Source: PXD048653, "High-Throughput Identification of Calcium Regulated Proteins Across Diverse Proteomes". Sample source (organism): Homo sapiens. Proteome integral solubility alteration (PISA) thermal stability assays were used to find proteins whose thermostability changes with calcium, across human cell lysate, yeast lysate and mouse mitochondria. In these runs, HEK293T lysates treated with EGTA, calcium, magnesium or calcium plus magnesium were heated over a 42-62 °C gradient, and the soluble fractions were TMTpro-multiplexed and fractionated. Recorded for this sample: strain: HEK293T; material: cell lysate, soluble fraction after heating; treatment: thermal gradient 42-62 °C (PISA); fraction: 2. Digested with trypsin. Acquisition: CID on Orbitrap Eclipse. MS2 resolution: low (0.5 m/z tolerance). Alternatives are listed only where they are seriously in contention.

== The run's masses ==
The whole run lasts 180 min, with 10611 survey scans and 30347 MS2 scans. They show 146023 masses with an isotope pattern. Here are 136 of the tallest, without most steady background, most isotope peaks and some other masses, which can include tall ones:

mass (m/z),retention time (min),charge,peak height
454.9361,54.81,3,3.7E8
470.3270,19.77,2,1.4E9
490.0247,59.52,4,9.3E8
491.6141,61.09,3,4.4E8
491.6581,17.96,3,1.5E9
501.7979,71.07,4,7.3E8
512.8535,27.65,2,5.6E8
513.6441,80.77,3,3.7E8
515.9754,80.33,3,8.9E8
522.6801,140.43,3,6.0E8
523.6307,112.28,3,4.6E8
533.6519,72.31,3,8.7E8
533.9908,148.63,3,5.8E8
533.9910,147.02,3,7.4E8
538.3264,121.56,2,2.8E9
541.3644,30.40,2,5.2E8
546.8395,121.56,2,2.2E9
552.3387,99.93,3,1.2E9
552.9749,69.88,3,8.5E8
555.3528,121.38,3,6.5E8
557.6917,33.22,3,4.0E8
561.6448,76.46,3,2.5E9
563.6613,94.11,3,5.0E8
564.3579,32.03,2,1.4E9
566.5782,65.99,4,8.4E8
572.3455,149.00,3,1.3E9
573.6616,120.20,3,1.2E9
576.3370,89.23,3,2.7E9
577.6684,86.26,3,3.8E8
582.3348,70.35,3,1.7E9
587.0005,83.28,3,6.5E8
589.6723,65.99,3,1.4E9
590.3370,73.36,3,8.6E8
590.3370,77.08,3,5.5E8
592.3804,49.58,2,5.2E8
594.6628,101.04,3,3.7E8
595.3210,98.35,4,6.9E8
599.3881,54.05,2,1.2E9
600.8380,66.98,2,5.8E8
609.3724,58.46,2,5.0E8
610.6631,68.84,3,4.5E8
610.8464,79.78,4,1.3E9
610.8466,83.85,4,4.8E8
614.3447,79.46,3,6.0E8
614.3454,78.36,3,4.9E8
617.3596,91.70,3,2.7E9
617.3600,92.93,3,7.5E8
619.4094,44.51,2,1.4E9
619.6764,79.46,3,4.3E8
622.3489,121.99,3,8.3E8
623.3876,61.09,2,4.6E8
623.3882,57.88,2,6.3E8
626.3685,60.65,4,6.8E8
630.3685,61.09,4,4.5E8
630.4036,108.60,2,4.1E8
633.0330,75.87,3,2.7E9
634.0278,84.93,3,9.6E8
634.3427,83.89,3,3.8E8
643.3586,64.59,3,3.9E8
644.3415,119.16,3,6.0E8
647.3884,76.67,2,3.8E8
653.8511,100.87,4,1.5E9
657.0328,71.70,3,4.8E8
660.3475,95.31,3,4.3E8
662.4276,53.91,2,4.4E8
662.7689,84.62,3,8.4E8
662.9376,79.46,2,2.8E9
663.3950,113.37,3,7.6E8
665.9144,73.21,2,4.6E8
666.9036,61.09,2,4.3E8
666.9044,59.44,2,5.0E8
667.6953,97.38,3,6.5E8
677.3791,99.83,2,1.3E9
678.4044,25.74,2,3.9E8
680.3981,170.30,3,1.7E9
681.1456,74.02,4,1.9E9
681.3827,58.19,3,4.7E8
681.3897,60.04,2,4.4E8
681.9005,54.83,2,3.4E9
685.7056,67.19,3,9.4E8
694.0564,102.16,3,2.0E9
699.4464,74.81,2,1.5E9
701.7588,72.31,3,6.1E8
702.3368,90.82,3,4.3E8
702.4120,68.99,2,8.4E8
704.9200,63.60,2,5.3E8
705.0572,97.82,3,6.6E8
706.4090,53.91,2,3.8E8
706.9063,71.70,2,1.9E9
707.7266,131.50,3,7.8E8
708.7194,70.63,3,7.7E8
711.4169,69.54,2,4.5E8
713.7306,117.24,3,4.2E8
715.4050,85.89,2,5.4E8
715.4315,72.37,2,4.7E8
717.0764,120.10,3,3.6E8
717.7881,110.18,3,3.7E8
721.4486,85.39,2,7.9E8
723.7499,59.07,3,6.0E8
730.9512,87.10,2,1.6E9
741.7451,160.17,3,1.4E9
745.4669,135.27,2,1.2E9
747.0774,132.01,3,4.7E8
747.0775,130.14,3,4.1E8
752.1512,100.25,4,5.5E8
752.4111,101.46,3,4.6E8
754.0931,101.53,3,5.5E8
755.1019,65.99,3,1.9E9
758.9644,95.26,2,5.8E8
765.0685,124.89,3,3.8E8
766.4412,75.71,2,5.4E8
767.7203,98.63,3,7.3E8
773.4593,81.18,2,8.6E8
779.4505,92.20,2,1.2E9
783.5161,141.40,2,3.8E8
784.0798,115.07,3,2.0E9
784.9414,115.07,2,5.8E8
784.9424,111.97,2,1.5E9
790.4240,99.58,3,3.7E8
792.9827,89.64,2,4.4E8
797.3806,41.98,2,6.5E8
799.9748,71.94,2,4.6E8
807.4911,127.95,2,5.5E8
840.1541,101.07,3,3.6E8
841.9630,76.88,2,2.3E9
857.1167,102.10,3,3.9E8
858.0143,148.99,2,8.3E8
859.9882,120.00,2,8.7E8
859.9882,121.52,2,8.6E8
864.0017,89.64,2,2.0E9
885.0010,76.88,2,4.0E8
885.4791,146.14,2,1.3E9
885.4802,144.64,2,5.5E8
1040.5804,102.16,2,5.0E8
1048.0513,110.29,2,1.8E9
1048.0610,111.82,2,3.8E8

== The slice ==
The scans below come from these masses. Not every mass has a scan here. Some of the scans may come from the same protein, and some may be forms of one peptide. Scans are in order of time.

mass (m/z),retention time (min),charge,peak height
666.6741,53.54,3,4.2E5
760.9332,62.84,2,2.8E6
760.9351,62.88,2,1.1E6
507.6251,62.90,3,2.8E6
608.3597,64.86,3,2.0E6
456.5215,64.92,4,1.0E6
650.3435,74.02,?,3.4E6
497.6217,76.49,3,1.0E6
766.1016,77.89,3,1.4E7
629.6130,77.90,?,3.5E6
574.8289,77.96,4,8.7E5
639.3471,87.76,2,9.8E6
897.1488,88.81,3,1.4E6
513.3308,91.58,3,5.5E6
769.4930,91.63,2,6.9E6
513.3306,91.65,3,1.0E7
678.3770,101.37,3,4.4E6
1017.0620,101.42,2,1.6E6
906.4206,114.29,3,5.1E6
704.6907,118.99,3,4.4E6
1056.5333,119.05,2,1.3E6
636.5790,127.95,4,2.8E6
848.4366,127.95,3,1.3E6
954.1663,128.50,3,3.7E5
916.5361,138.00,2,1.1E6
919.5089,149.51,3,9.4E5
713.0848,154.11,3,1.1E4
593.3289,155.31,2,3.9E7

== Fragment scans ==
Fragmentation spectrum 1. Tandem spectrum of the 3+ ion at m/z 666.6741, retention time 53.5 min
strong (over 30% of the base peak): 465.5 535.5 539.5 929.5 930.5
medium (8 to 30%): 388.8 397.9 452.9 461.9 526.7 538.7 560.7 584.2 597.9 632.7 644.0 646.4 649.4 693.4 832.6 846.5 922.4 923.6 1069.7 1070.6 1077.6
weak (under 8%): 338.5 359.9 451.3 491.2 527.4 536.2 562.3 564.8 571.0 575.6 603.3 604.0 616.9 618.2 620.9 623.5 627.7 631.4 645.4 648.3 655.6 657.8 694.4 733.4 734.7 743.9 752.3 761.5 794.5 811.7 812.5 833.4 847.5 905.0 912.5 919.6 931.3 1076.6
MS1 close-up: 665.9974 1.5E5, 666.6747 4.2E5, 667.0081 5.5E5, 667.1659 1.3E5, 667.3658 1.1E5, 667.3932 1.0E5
Proposed peptide: (+304.21)-TSSLTQFPPSQSEER 0.90
Annotated peaks:
* 397.9 = b5^2
* 461.9 = b6^2
* 465.5 = y8^2
* 535.5 = b7^2
* 538.7 = y9^2
* 584.2 = b8^2
* 632.7 = b9^2
* 648.3 = y5
* 693.4 = b4
* 694.4 = b4 iso1
* 794.5 = b5
* 832.6 = y7
* 833.4 = y7 iso1
* 922.4 = b6
* 923.6 = b6 iso1
* 929.5 = y8
* 1069.7 = b7
* 1076.6 = y9

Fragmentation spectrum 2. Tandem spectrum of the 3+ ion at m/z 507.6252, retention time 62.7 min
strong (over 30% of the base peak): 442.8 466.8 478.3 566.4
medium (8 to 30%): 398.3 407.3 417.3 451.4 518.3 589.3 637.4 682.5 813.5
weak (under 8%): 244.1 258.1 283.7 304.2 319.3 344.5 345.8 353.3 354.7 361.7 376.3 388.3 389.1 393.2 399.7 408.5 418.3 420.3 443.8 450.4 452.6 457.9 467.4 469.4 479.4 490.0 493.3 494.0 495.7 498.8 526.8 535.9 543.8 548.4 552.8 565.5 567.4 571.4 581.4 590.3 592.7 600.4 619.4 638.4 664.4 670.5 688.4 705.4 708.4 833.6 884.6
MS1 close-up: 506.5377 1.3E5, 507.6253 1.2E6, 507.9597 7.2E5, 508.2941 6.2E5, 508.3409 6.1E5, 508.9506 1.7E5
Proposed peptide: (+304.21)-ATLDQVATLER 0.90 or (+304.21)-IYTMAADK(+304.21) 0.05
The evidence is split between these peptides.
Annotated peaks under the best match:
* 417.3 = y3
* 418.3 = y3 iso1
* 518.3 = y4
* 552.8 = b8^2
* 571.4 = y5-H2O
* 589.3 = y5
* 688.4 = y6
* 705.4 = b4
* 833.6 = b5

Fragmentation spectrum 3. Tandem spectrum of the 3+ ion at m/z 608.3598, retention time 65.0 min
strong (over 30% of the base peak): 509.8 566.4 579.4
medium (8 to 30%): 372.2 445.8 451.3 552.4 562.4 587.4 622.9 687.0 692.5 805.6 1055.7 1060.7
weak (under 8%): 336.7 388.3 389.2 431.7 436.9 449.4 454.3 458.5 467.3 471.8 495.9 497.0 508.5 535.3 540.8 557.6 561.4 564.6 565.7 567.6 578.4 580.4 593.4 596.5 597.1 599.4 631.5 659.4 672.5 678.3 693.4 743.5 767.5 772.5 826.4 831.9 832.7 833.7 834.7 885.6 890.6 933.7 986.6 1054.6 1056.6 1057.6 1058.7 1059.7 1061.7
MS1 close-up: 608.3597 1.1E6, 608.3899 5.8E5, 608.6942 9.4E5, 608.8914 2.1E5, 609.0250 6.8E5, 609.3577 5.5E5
Proposed peptide: (+304.21)-TEHAFQLIQK(+304.21) 0.99
Annotated peaks:
* 336.7 = b3^2
* 372.2 = b4^2
* 445.8 = b5^2
* 451.3 = y1
* 509.8 = b6^2
* 535.3 = b2
* 540.8 = y6^2
* 561.4 = y2-H2O
* 562.4 = y2-NH3
* 566.4 = b7^2
* 579.4 = y2
* 580.4 = y2 iso1
* 622.9 = b8^2
* 672.5 = b3
* 687.0 = b9^2
* 692.5 = y3
* 693.4 = y3 iso1
* 743.5 = b4
* 805.6 = y4
* 890.6 = b5
* 933.7 = y5

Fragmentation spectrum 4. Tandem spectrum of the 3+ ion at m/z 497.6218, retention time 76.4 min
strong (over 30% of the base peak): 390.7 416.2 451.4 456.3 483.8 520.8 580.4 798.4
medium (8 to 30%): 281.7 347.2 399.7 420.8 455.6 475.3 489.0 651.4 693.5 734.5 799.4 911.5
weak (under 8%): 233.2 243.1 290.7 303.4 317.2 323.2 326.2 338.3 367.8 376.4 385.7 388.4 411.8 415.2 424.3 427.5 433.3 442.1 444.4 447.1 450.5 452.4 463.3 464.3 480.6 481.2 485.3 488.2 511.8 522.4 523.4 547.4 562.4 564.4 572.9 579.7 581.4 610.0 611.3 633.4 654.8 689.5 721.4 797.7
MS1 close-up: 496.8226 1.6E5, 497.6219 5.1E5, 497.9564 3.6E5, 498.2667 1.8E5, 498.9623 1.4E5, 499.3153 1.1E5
Proposed peptide: (+304.21)-QMSFLEK(+304.21) 0.85 or anything else 0.15
Annotated peaks:
* 347.2 = y3^2
* 390.7 = b4-H2O^2
* 399.7 = b4^2
* 420.8 = y4^2
* 433.3 = b1
* 451.4 = y1
* 452.4 = y1 iso1
* 456.3 = b5^2
* 520.8 = b6^2
* 562.4 = y2-H2O
* 564.4 = b2
* 580.4 = y2
* 581.4 = y2 iso1
* 633.4 = b3-H2O
* 651.4 = b3
* 693.5 = y3
* 798.4 = b4
* 799.4 = b4 iso1
* 911.5 = b5

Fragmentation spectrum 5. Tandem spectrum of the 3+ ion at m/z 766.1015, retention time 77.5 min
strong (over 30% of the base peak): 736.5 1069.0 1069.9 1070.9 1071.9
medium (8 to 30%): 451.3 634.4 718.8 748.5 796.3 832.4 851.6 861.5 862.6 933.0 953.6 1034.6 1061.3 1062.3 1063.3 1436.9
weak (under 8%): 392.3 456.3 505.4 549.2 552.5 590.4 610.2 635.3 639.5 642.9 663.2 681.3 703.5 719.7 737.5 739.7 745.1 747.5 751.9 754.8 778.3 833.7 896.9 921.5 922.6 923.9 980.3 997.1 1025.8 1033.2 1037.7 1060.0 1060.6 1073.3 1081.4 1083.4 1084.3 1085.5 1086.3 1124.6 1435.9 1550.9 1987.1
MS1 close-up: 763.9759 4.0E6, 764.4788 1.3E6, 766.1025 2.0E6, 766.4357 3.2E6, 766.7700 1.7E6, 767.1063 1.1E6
Proposed peptide: (+304.21)-SLELNPNNSTAMLRK(+304.21) 0.90
Annotated peaks:
* 392.3 = b1
* 451.3 = y1
* 505.4 = b2
* 590.4 = y2-NH3
* 634.4 = b3
* 635.3 = b3 iso1
* 703.5 = y3-NH3
* 718.8 = y10^2
* 747.5 = b4
* 832.4 = y12^2
* 851.6 = y4
* 861.5 = b5
* 862.6 = b5 iso1
* 1435.9 = y10

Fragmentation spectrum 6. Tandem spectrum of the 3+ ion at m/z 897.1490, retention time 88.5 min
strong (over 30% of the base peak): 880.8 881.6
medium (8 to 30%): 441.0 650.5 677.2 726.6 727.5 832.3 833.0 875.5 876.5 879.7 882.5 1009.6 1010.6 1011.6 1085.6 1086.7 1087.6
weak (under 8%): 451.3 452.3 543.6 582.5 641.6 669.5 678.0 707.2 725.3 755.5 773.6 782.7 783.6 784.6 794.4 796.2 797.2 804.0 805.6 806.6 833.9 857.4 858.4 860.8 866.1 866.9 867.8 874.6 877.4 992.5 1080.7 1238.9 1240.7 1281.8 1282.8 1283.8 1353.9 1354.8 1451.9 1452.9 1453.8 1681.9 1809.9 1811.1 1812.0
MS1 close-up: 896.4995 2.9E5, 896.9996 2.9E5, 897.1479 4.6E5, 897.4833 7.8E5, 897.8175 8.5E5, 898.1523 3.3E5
Proposed peptide: (+304.21)-SEEPGAPLPVAVGTAEPGGSMK(+304.21) 0.99
Annotated peaks:
* 441.0 = y6^2
* 451.3 = y1
* 582.5 = y2
* 650.5 = b3
* 677.2 = b11^2
* 726.6 = y4 or b12^2
* 783.6 = y5
* 805.6 = b14^2
* 832.3 = b15-H2O^2
* 857.4 = b6-H2O
* 875.5 = b6
* 880.8 = y6
* 881.6 = y6 iso1
* 1009.6 = y7
* 1080.7 = y8
* 1085.6 = b8
* 1238.9 = y10
* 1281.8 = b10
* 1451.9 = b12
* 1809.9 = b16

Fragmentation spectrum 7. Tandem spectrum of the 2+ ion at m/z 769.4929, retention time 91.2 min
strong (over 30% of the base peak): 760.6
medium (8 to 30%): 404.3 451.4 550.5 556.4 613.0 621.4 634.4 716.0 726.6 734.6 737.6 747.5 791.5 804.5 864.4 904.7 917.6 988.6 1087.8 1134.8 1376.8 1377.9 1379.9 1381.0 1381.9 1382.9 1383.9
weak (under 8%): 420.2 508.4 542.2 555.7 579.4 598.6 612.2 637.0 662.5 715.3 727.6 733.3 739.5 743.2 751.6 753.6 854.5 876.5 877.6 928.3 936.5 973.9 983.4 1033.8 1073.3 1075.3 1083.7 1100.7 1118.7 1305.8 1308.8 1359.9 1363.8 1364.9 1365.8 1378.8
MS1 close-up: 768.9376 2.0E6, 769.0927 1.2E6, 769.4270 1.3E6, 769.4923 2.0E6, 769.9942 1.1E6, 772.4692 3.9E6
Proposed peptide: (+304.21)-VTELGLAVK(+304.21) 0.99
Annotated peaks:
* 404.3 = b1
* 451.4 = y1
* 550.5 = y2
* 621.4 = y3
* 634.4 = b3
* 734.6 = y4
* 747.5 = b4
* 760.6 = p-H2O^2
* 791.5 = y5
* 804.5 = b5
* 904.7 = y6
* 917.6 = b6
* 988.6 = b7
* 1033.8 = y7
* 1087.8 = b8
* 1134.8 = y8

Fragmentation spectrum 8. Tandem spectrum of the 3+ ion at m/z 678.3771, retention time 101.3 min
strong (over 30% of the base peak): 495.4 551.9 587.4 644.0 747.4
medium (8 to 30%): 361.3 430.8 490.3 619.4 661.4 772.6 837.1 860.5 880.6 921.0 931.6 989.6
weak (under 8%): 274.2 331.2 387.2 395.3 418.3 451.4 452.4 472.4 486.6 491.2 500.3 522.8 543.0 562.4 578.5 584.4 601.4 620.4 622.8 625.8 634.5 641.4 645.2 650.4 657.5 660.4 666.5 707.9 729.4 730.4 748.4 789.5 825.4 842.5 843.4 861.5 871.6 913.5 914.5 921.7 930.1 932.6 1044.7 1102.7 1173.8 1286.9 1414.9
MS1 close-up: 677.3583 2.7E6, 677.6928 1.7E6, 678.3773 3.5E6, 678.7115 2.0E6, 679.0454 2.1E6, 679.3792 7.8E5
Proposed peptide: (+304.21)-LSGVQAELALQEESVR 0.99
Annotated peaks:
* 274.2 = y2
* 361.3 = y3
* 418.3 = b1
* 430.8 = y7^2 or b6^2
* 490.3 = y4
* 491.2 = y4 iso1
* 495.4 = b7^2
* 543.0 = b8-H2O^2
* 551.9 = b8^2
* 562.4 = b3
* 587.4 = y10^2 or b9^2
* 601.4 = y5-H2O
* 619.4 = y5
* 620.4 = y5 iso1
* 644.0 = b10^2
* 661.4 = b4
* 707.9 = b11^2
* 729.4 = y6-H2O
* 747.4 = y6
* 748.4 = y6 iso1
* 772.6 = b12^2 or b5-NH3
* 789.5 = b5
* 837.1 = b13^2
* 860.5 = y7 or b6
* 871.6 = b14-H2O^2
* 880.6 = b14^2
* 921.0 = b15-H2O^2
* 930.1 = b15^2
* 931.6 = y8
* 932.6 = y8 iso1
* 989.6 = b7
* 1044.7 = y9
* 1102.7 = b8
* 1286.9 = b10
* 1414.9 = b11

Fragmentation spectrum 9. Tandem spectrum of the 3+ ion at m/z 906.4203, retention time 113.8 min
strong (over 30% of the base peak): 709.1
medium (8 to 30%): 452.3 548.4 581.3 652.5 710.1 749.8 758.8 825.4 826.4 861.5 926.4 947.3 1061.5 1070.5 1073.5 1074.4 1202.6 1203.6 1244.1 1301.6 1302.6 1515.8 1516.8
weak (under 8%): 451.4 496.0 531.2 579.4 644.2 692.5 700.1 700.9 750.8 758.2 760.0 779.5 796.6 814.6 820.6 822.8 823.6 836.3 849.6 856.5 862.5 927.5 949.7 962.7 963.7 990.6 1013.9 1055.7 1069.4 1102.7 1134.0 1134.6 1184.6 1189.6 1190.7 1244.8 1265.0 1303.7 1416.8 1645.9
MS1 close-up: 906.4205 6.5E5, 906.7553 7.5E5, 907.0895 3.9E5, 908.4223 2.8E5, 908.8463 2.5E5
Proposed peptide: (+304.21)-ENPSEEAQNLVEFTDEEGYGR 0.99
Annotated peaks:
* 452.3 = y4
* 548.4 = b2
* 581.3 = y5
* 652.5 = b9^2
* 709.1 = b10^2
* 758.8 = b11^2
* 825.4 = y7
* 826.4 = y7 iso1
* 861.5 = b5
* 862.5 = b5 iso1
* 926.4 = y8
* 927.5 = y8 iso1
* 947.3 = b14^2
* 990.6 = b6
* 1061.5 = b7
* 1073.5 = y9
* 1189.6 = b8
* 1190.7 = b8 iso1
* 1202.6 = y10
* 1203.6 = y10 iso1
* 1301.6 = y11
* 1302.6 = y11 iso1
* 1303.7 = b9
* 1416.8 = b10
* 1515.8 = b11
* 1516.8 = b11 iso1

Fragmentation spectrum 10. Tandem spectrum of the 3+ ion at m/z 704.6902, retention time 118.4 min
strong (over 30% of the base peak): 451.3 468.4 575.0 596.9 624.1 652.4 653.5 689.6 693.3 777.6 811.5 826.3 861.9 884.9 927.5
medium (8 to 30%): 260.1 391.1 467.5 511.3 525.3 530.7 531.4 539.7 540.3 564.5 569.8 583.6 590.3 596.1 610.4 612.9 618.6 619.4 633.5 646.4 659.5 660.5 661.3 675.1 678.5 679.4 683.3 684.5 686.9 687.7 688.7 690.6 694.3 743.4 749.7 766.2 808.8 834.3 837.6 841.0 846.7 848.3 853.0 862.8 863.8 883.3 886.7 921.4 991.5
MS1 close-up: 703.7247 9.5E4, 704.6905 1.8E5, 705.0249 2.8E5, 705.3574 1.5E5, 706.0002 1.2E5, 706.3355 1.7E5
Proposed peptide: (+304.21)-YLAPSNQSVEQEAMQL 0.90
Annotated peaks:
* 260.1 = y2
* 391.1 = y3
* 468.4 = b1
* 583.6 = b8^2
* 652.4 = b3
* 653.5 = b3 iso1
* 826.3 = b12^2
* 848.3 = y7
* 861.9 = b13^2

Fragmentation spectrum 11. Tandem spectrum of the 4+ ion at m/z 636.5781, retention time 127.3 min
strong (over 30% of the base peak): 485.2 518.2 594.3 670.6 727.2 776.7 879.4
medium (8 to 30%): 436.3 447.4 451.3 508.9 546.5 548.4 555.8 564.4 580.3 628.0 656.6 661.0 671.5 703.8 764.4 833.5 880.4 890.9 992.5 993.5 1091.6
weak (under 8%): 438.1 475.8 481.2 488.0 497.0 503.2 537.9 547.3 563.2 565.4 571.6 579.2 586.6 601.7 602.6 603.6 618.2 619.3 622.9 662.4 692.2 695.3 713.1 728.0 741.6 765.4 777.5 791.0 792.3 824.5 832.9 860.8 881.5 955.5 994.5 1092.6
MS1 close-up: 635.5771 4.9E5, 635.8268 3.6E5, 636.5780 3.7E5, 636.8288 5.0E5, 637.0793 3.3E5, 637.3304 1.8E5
Proposed peptide: (+304.21)-ENFEHIQHIVIDEAQNFR 0.99
Annotated peaks:
* 436.3 = y3
* 481.2 = b5^2
* 485.2 = b9^3
* 518.2 = b10^3
* 546.5 = y9^2
* 548.4 = b2
* 555.8 = b11^3
* 564.4 = y4
* 565.4 = y4 iso1
* 661.0 = b14^3
* 670.6 = b8^2
* 727.2 = b9^2
* 764.4 = y6
* 765.4 = y6 iso1
* 776.7 = b10^2
* 824.5 = b4
* 879.4 = y7
* 880.4 = y7 iso1
* 890.9 = b12^2
* 992.5 = y8
* 993.5 = y8 iso1
* 1091.6 = y9
* 1092.6 = y9 iso1

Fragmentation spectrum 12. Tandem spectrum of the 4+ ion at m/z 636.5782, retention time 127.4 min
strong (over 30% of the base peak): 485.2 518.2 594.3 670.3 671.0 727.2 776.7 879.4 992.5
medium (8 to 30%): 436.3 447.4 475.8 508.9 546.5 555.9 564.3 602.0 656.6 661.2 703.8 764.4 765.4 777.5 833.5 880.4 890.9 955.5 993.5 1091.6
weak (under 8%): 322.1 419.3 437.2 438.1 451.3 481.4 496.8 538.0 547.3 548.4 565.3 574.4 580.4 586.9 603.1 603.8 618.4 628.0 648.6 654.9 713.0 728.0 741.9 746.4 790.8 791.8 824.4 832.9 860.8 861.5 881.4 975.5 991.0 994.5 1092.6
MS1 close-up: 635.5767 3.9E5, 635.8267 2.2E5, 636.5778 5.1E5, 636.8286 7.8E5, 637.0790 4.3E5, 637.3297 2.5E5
Same precursor as scan 11 and at about the same time. The peaks in common include that scan's b12^2, y3, y4, y6, y7, y8, y9 and y9^2.
Proposed peptide: (+304.21)-ENFEHIQHIVIDEAQNFR 0.99
Annotated peaks:
* 322.1 = y2
* 419.3 = y3-NH3
* 436.3 = y3
* 437.2 = y3 iso1
* 481.4 = b5^2
* 485.2 = b9^3
* 496.8 = y8^2
* 518.2 = b10^3
* 546.5 = y9^2
* 548.4 = b2
* 555.9 = b11^3
* 564.3 = y4
* 565.3 = y4 iso1
* 594.3 = b12^3
* 602.0 = b7^2
* 670.3 = b8^2
* 727.2 = b9^2
* 746.4 = y6-H2O
* 764.4 = y6
* 765.4 = y6 iso1
* 776.7 = b10^2
* 824.4 = b4
* 879.4 = y7
* 880.4 = y7 iso1
* 890.9 = b12^2
* 955.5 = b13^2
* 975.5 = y8-NH3
* 992.5 = y8
* 993.5 = y8 iso1
* 1091.6 = y9
* 1092.6 = y9 iso1

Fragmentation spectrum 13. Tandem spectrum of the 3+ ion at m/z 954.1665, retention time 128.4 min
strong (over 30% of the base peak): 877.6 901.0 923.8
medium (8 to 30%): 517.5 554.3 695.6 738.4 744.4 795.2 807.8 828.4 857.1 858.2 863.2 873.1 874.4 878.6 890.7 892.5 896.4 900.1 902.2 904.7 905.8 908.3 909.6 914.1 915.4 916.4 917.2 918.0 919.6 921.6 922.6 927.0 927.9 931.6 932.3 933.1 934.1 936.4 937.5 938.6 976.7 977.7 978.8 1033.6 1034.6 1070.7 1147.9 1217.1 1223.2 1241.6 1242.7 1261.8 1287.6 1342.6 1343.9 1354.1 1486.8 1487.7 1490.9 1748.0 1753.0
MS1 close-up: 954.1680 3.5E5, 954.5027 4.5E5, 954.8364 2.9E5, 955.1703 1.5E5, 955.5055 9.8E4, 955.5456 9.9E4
Proposed peptide: (+304.21)-VLSDSAVGIDLGSTGDTTEALHELR 0.99
Annotated peaks:
* 517.5 = b2 or b8^2
* 554.3 = y4
* 738.4 = y6
* 858.2 = y16^2
* 877.6 = b6
* 878.6 = b6 iso1
* 896.4 = b16^2
* 934.1 = y18-H2O^2
* 976.7 = b7
* 1033.6 = b8
* 1034.6 = b8 iso1
* 1241.6 = y11
* 1242.7 = y11 iso1
* 1261.8 = b10
* 1342.6 = y12
* 1343.9 = b24^2
* 1486.8 = y14

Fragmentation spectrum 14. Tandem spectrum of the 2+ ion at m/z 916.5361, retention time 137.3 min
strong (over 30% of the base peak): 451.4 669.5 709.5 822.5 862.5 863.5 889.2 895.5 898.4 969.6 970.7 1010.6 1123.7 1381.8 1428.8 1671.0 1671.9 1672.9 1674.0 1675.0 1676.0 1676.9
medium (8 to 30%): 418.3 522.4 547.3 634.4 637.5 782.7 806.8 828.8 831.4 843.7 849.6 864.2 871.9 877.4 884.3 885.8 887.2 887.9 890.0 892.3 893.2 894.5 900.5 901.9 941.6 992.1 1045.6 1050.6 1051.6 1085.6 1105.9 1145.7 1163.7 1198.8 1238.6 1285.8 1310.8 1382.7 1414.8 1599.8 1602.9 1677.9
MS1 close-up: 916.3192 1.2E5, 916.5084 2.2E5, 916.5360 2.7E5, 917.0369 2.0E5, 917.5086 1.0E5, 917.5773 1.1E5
Proposed peptide: (+304.21)-LESLDTSLFAK(+304.21) 0.99
Annotated peaks:
* 418.3 = b1
* 451.4 = y1
* 522.4 = y2
* 547.3 = b2
* 634.4 = b3
* 669.5 = y3
* 782.7 = y4
* 862.5 = b5
* 970.7 = y6
* 1050.6 = b7
* 1085.6 = y7
* 1145.7 = b8-H2O
* 1163.7 = b8
* 1198.8 = y8
* 1285.8 = y9
* 1310.8 = b9
* 1381.8 = b10
* 1382.7 = b10 iso1
* 1414.8 = y10

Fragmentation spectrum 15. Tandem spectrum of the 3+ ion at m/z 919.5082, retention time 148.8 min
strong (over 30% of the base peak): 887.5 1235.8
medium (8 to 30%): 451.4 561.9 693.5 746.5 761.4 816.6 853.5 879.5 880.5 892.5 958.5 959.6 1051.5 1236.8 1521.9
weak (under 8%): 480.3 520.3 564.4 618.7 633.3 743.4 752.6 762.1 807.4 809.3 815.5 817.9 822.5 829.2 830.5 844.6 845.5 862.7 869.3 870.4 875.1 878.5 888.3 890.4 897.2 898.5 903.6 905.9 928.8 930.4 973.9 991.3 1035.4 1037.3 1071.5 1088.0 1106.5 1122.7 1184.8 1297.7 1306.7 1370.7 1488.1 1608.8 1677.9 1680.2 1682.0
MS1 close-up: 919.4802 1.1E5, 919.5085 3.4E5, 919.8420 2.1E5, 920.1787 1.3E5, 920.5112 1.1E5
Proposed peptide: (+304.21)-TNLIVNYLPQNMTQEELK(+304.21) 0.99
Annotated peaks:
* 451.4 = y1
* 520.3 = b2
* 561.9 = b7^2
* 564.4 = y2
* 633.3 = b3
* 693.5 = y3
* 746.5 = b4
* 761.4 = y10^2
* 817.9 = y11^2
* 822.5 = y4
* 844.6 = b12-H2O^2
* 845.5 = b5
* 853.5 = b12^2
* 959.6 = b6
* 1051.5 = y6
* 1088.0 = b16-H2O^2
* 1122.7 = b7
* 1235.8 = b8
* 1236.8 = b8 iso1
* 1521.9 = y10

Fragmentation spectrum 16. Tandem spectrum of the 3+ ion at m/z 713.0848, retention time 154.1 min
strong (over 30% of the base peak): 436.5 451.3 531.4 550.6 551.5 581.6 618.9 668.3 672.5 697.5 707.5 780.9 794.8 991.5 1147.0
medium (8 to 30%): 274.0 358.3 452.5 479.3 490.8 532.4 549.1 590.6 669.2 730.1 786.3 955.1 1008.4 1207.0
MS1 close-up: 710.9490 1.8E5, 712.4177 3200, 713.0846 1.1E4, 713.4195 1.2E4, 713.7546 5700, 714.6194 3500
Proposed peptide: no reliable match

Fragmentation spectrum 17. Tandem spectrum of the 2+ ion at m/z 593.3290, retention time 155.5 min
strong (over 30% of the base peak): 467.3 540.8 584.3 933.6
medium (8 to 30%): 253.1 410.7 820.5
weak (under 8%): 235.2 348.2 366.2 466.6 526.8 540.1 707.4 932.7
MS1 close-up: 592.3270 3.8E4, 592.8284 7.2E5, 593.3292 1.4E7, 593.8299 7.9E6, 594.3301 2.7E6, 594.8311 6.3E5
Proposed peptide: (+304.21)-IC(+57.02)ELLFS 0.99
Annotated peaks:
* 235.2 = y2-H2O
* 253.1 = y2
* 348.2 = y3-H2O
* 366.2 = y3
* 584.3 = p-H2O^2
* 707.4 = b3
* 820.5 = b4
* 933.6 = b5

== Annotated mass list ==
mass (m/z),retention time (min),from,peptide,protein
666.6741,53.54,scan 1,(+304.21)-TSSLTQFPPSQSEER,RANBP3
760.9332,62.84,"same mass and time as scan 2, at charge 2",(+304.21)-ATLDQVATLER,CROCC
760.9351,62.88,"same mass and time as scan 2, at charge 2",(+304.21)-ATLDQVATLER,CROCC
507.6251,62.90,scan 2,(+304.21)-ATLDQVATLER,CROCC
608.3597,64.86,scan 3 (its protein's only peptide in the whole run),(+304.21)-TEHAFQLIQK(+304.21),EDRF1 (rests on one peptide)
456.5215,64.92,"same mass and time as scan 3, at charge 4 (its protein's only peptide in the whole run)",(+304.21)-TEHAFQLIQK(+304.21),EDRF1 (rests on one peptide)
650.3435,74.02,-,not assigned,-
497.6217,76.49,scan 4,(+304.21)-QMSFLEK(+304.21),-
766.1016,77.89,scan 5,(+304.21)-SLELNPNNSTAMLRK(+304.21),SUGT1
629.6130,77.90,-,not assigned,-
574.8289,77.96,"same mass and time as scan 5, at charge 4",(+304.21)-SLELNPNNSTAMLRK(+304.21),SUGT1
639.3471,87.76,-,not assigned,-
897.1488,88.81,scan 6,(+304.21)-SEEPGAPLPVAVGTAEPGGSMK(+304.21),SMTN
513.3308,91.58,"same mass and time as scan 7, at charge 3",(+304.21)-VTELGLAVK(+304.21),CROCC
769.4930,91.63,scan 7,(+304.21)-VTELGLAVK(+304.21),CROCC
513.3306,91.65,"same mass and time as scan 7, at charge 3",(+304.21)-VTELGLAVK(+304.21),CROCC
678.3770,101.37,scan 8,(+304.21)-LSGVQAELALQEESVR,CROCC
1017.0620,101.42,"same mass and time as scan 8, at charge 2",(+304.21)-LSGVQAELALQEESVR,CROCC
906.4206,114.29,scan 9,(+304.21)-ENPSEEAQNLVEFTDEEGYGR,SF3A3
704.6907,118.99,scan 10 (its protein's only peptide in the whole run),(+304.21)-YLAPSNQSVEQEAMQL,GPN2 (rests on one peptide)
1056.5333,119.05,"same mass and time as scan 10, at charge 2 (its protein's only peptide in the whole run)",(+304.21)-YLAPSNQSVEQEAMQL,GPN2 (rests on one peptide)
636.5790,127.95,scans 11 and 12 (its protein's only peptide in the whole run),(+304.21)-ENFEHIQHIVIDEAQNFR,SLFN11 (rests on one peptide)
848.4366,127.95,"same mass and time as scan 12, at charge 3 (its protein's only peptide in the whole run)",(+304.21)-ENFEHIQHIVIDEAQNFR,SLFN11 (rests on one peptide)
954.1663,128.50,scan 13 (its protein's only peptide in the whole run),(+304.21)-VLSDSAVGIDLGSTGDTTEALHELR,R3HCC1L (rests on one peptide)
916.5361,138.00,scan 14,(+304.21)-LESLDTSLFAK(+304.21),SF3A3
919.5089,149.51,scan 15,(+304.21)-TNLIVNYLPQNMTQEELK(+304.21),ELAVL2
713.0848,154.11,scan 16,not assigned,-
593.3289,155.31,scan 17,(+304.21)-IC(+57.02)ELLFS,PMM2

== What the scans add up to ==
- Scans 2, 7 and 8: 3 peptides of Rootletin (CROCC, Q5TZA2). These scans cover residues 399-407, 1574-1589 and 1597-1607 of its 2017 residues.
- Scans 9 and 14: 2 peptides of Splicing factor 3A subunit 3 (SF3A3, Q12874). These scans cover residues 118-138 and 293-303 of its 501 residues.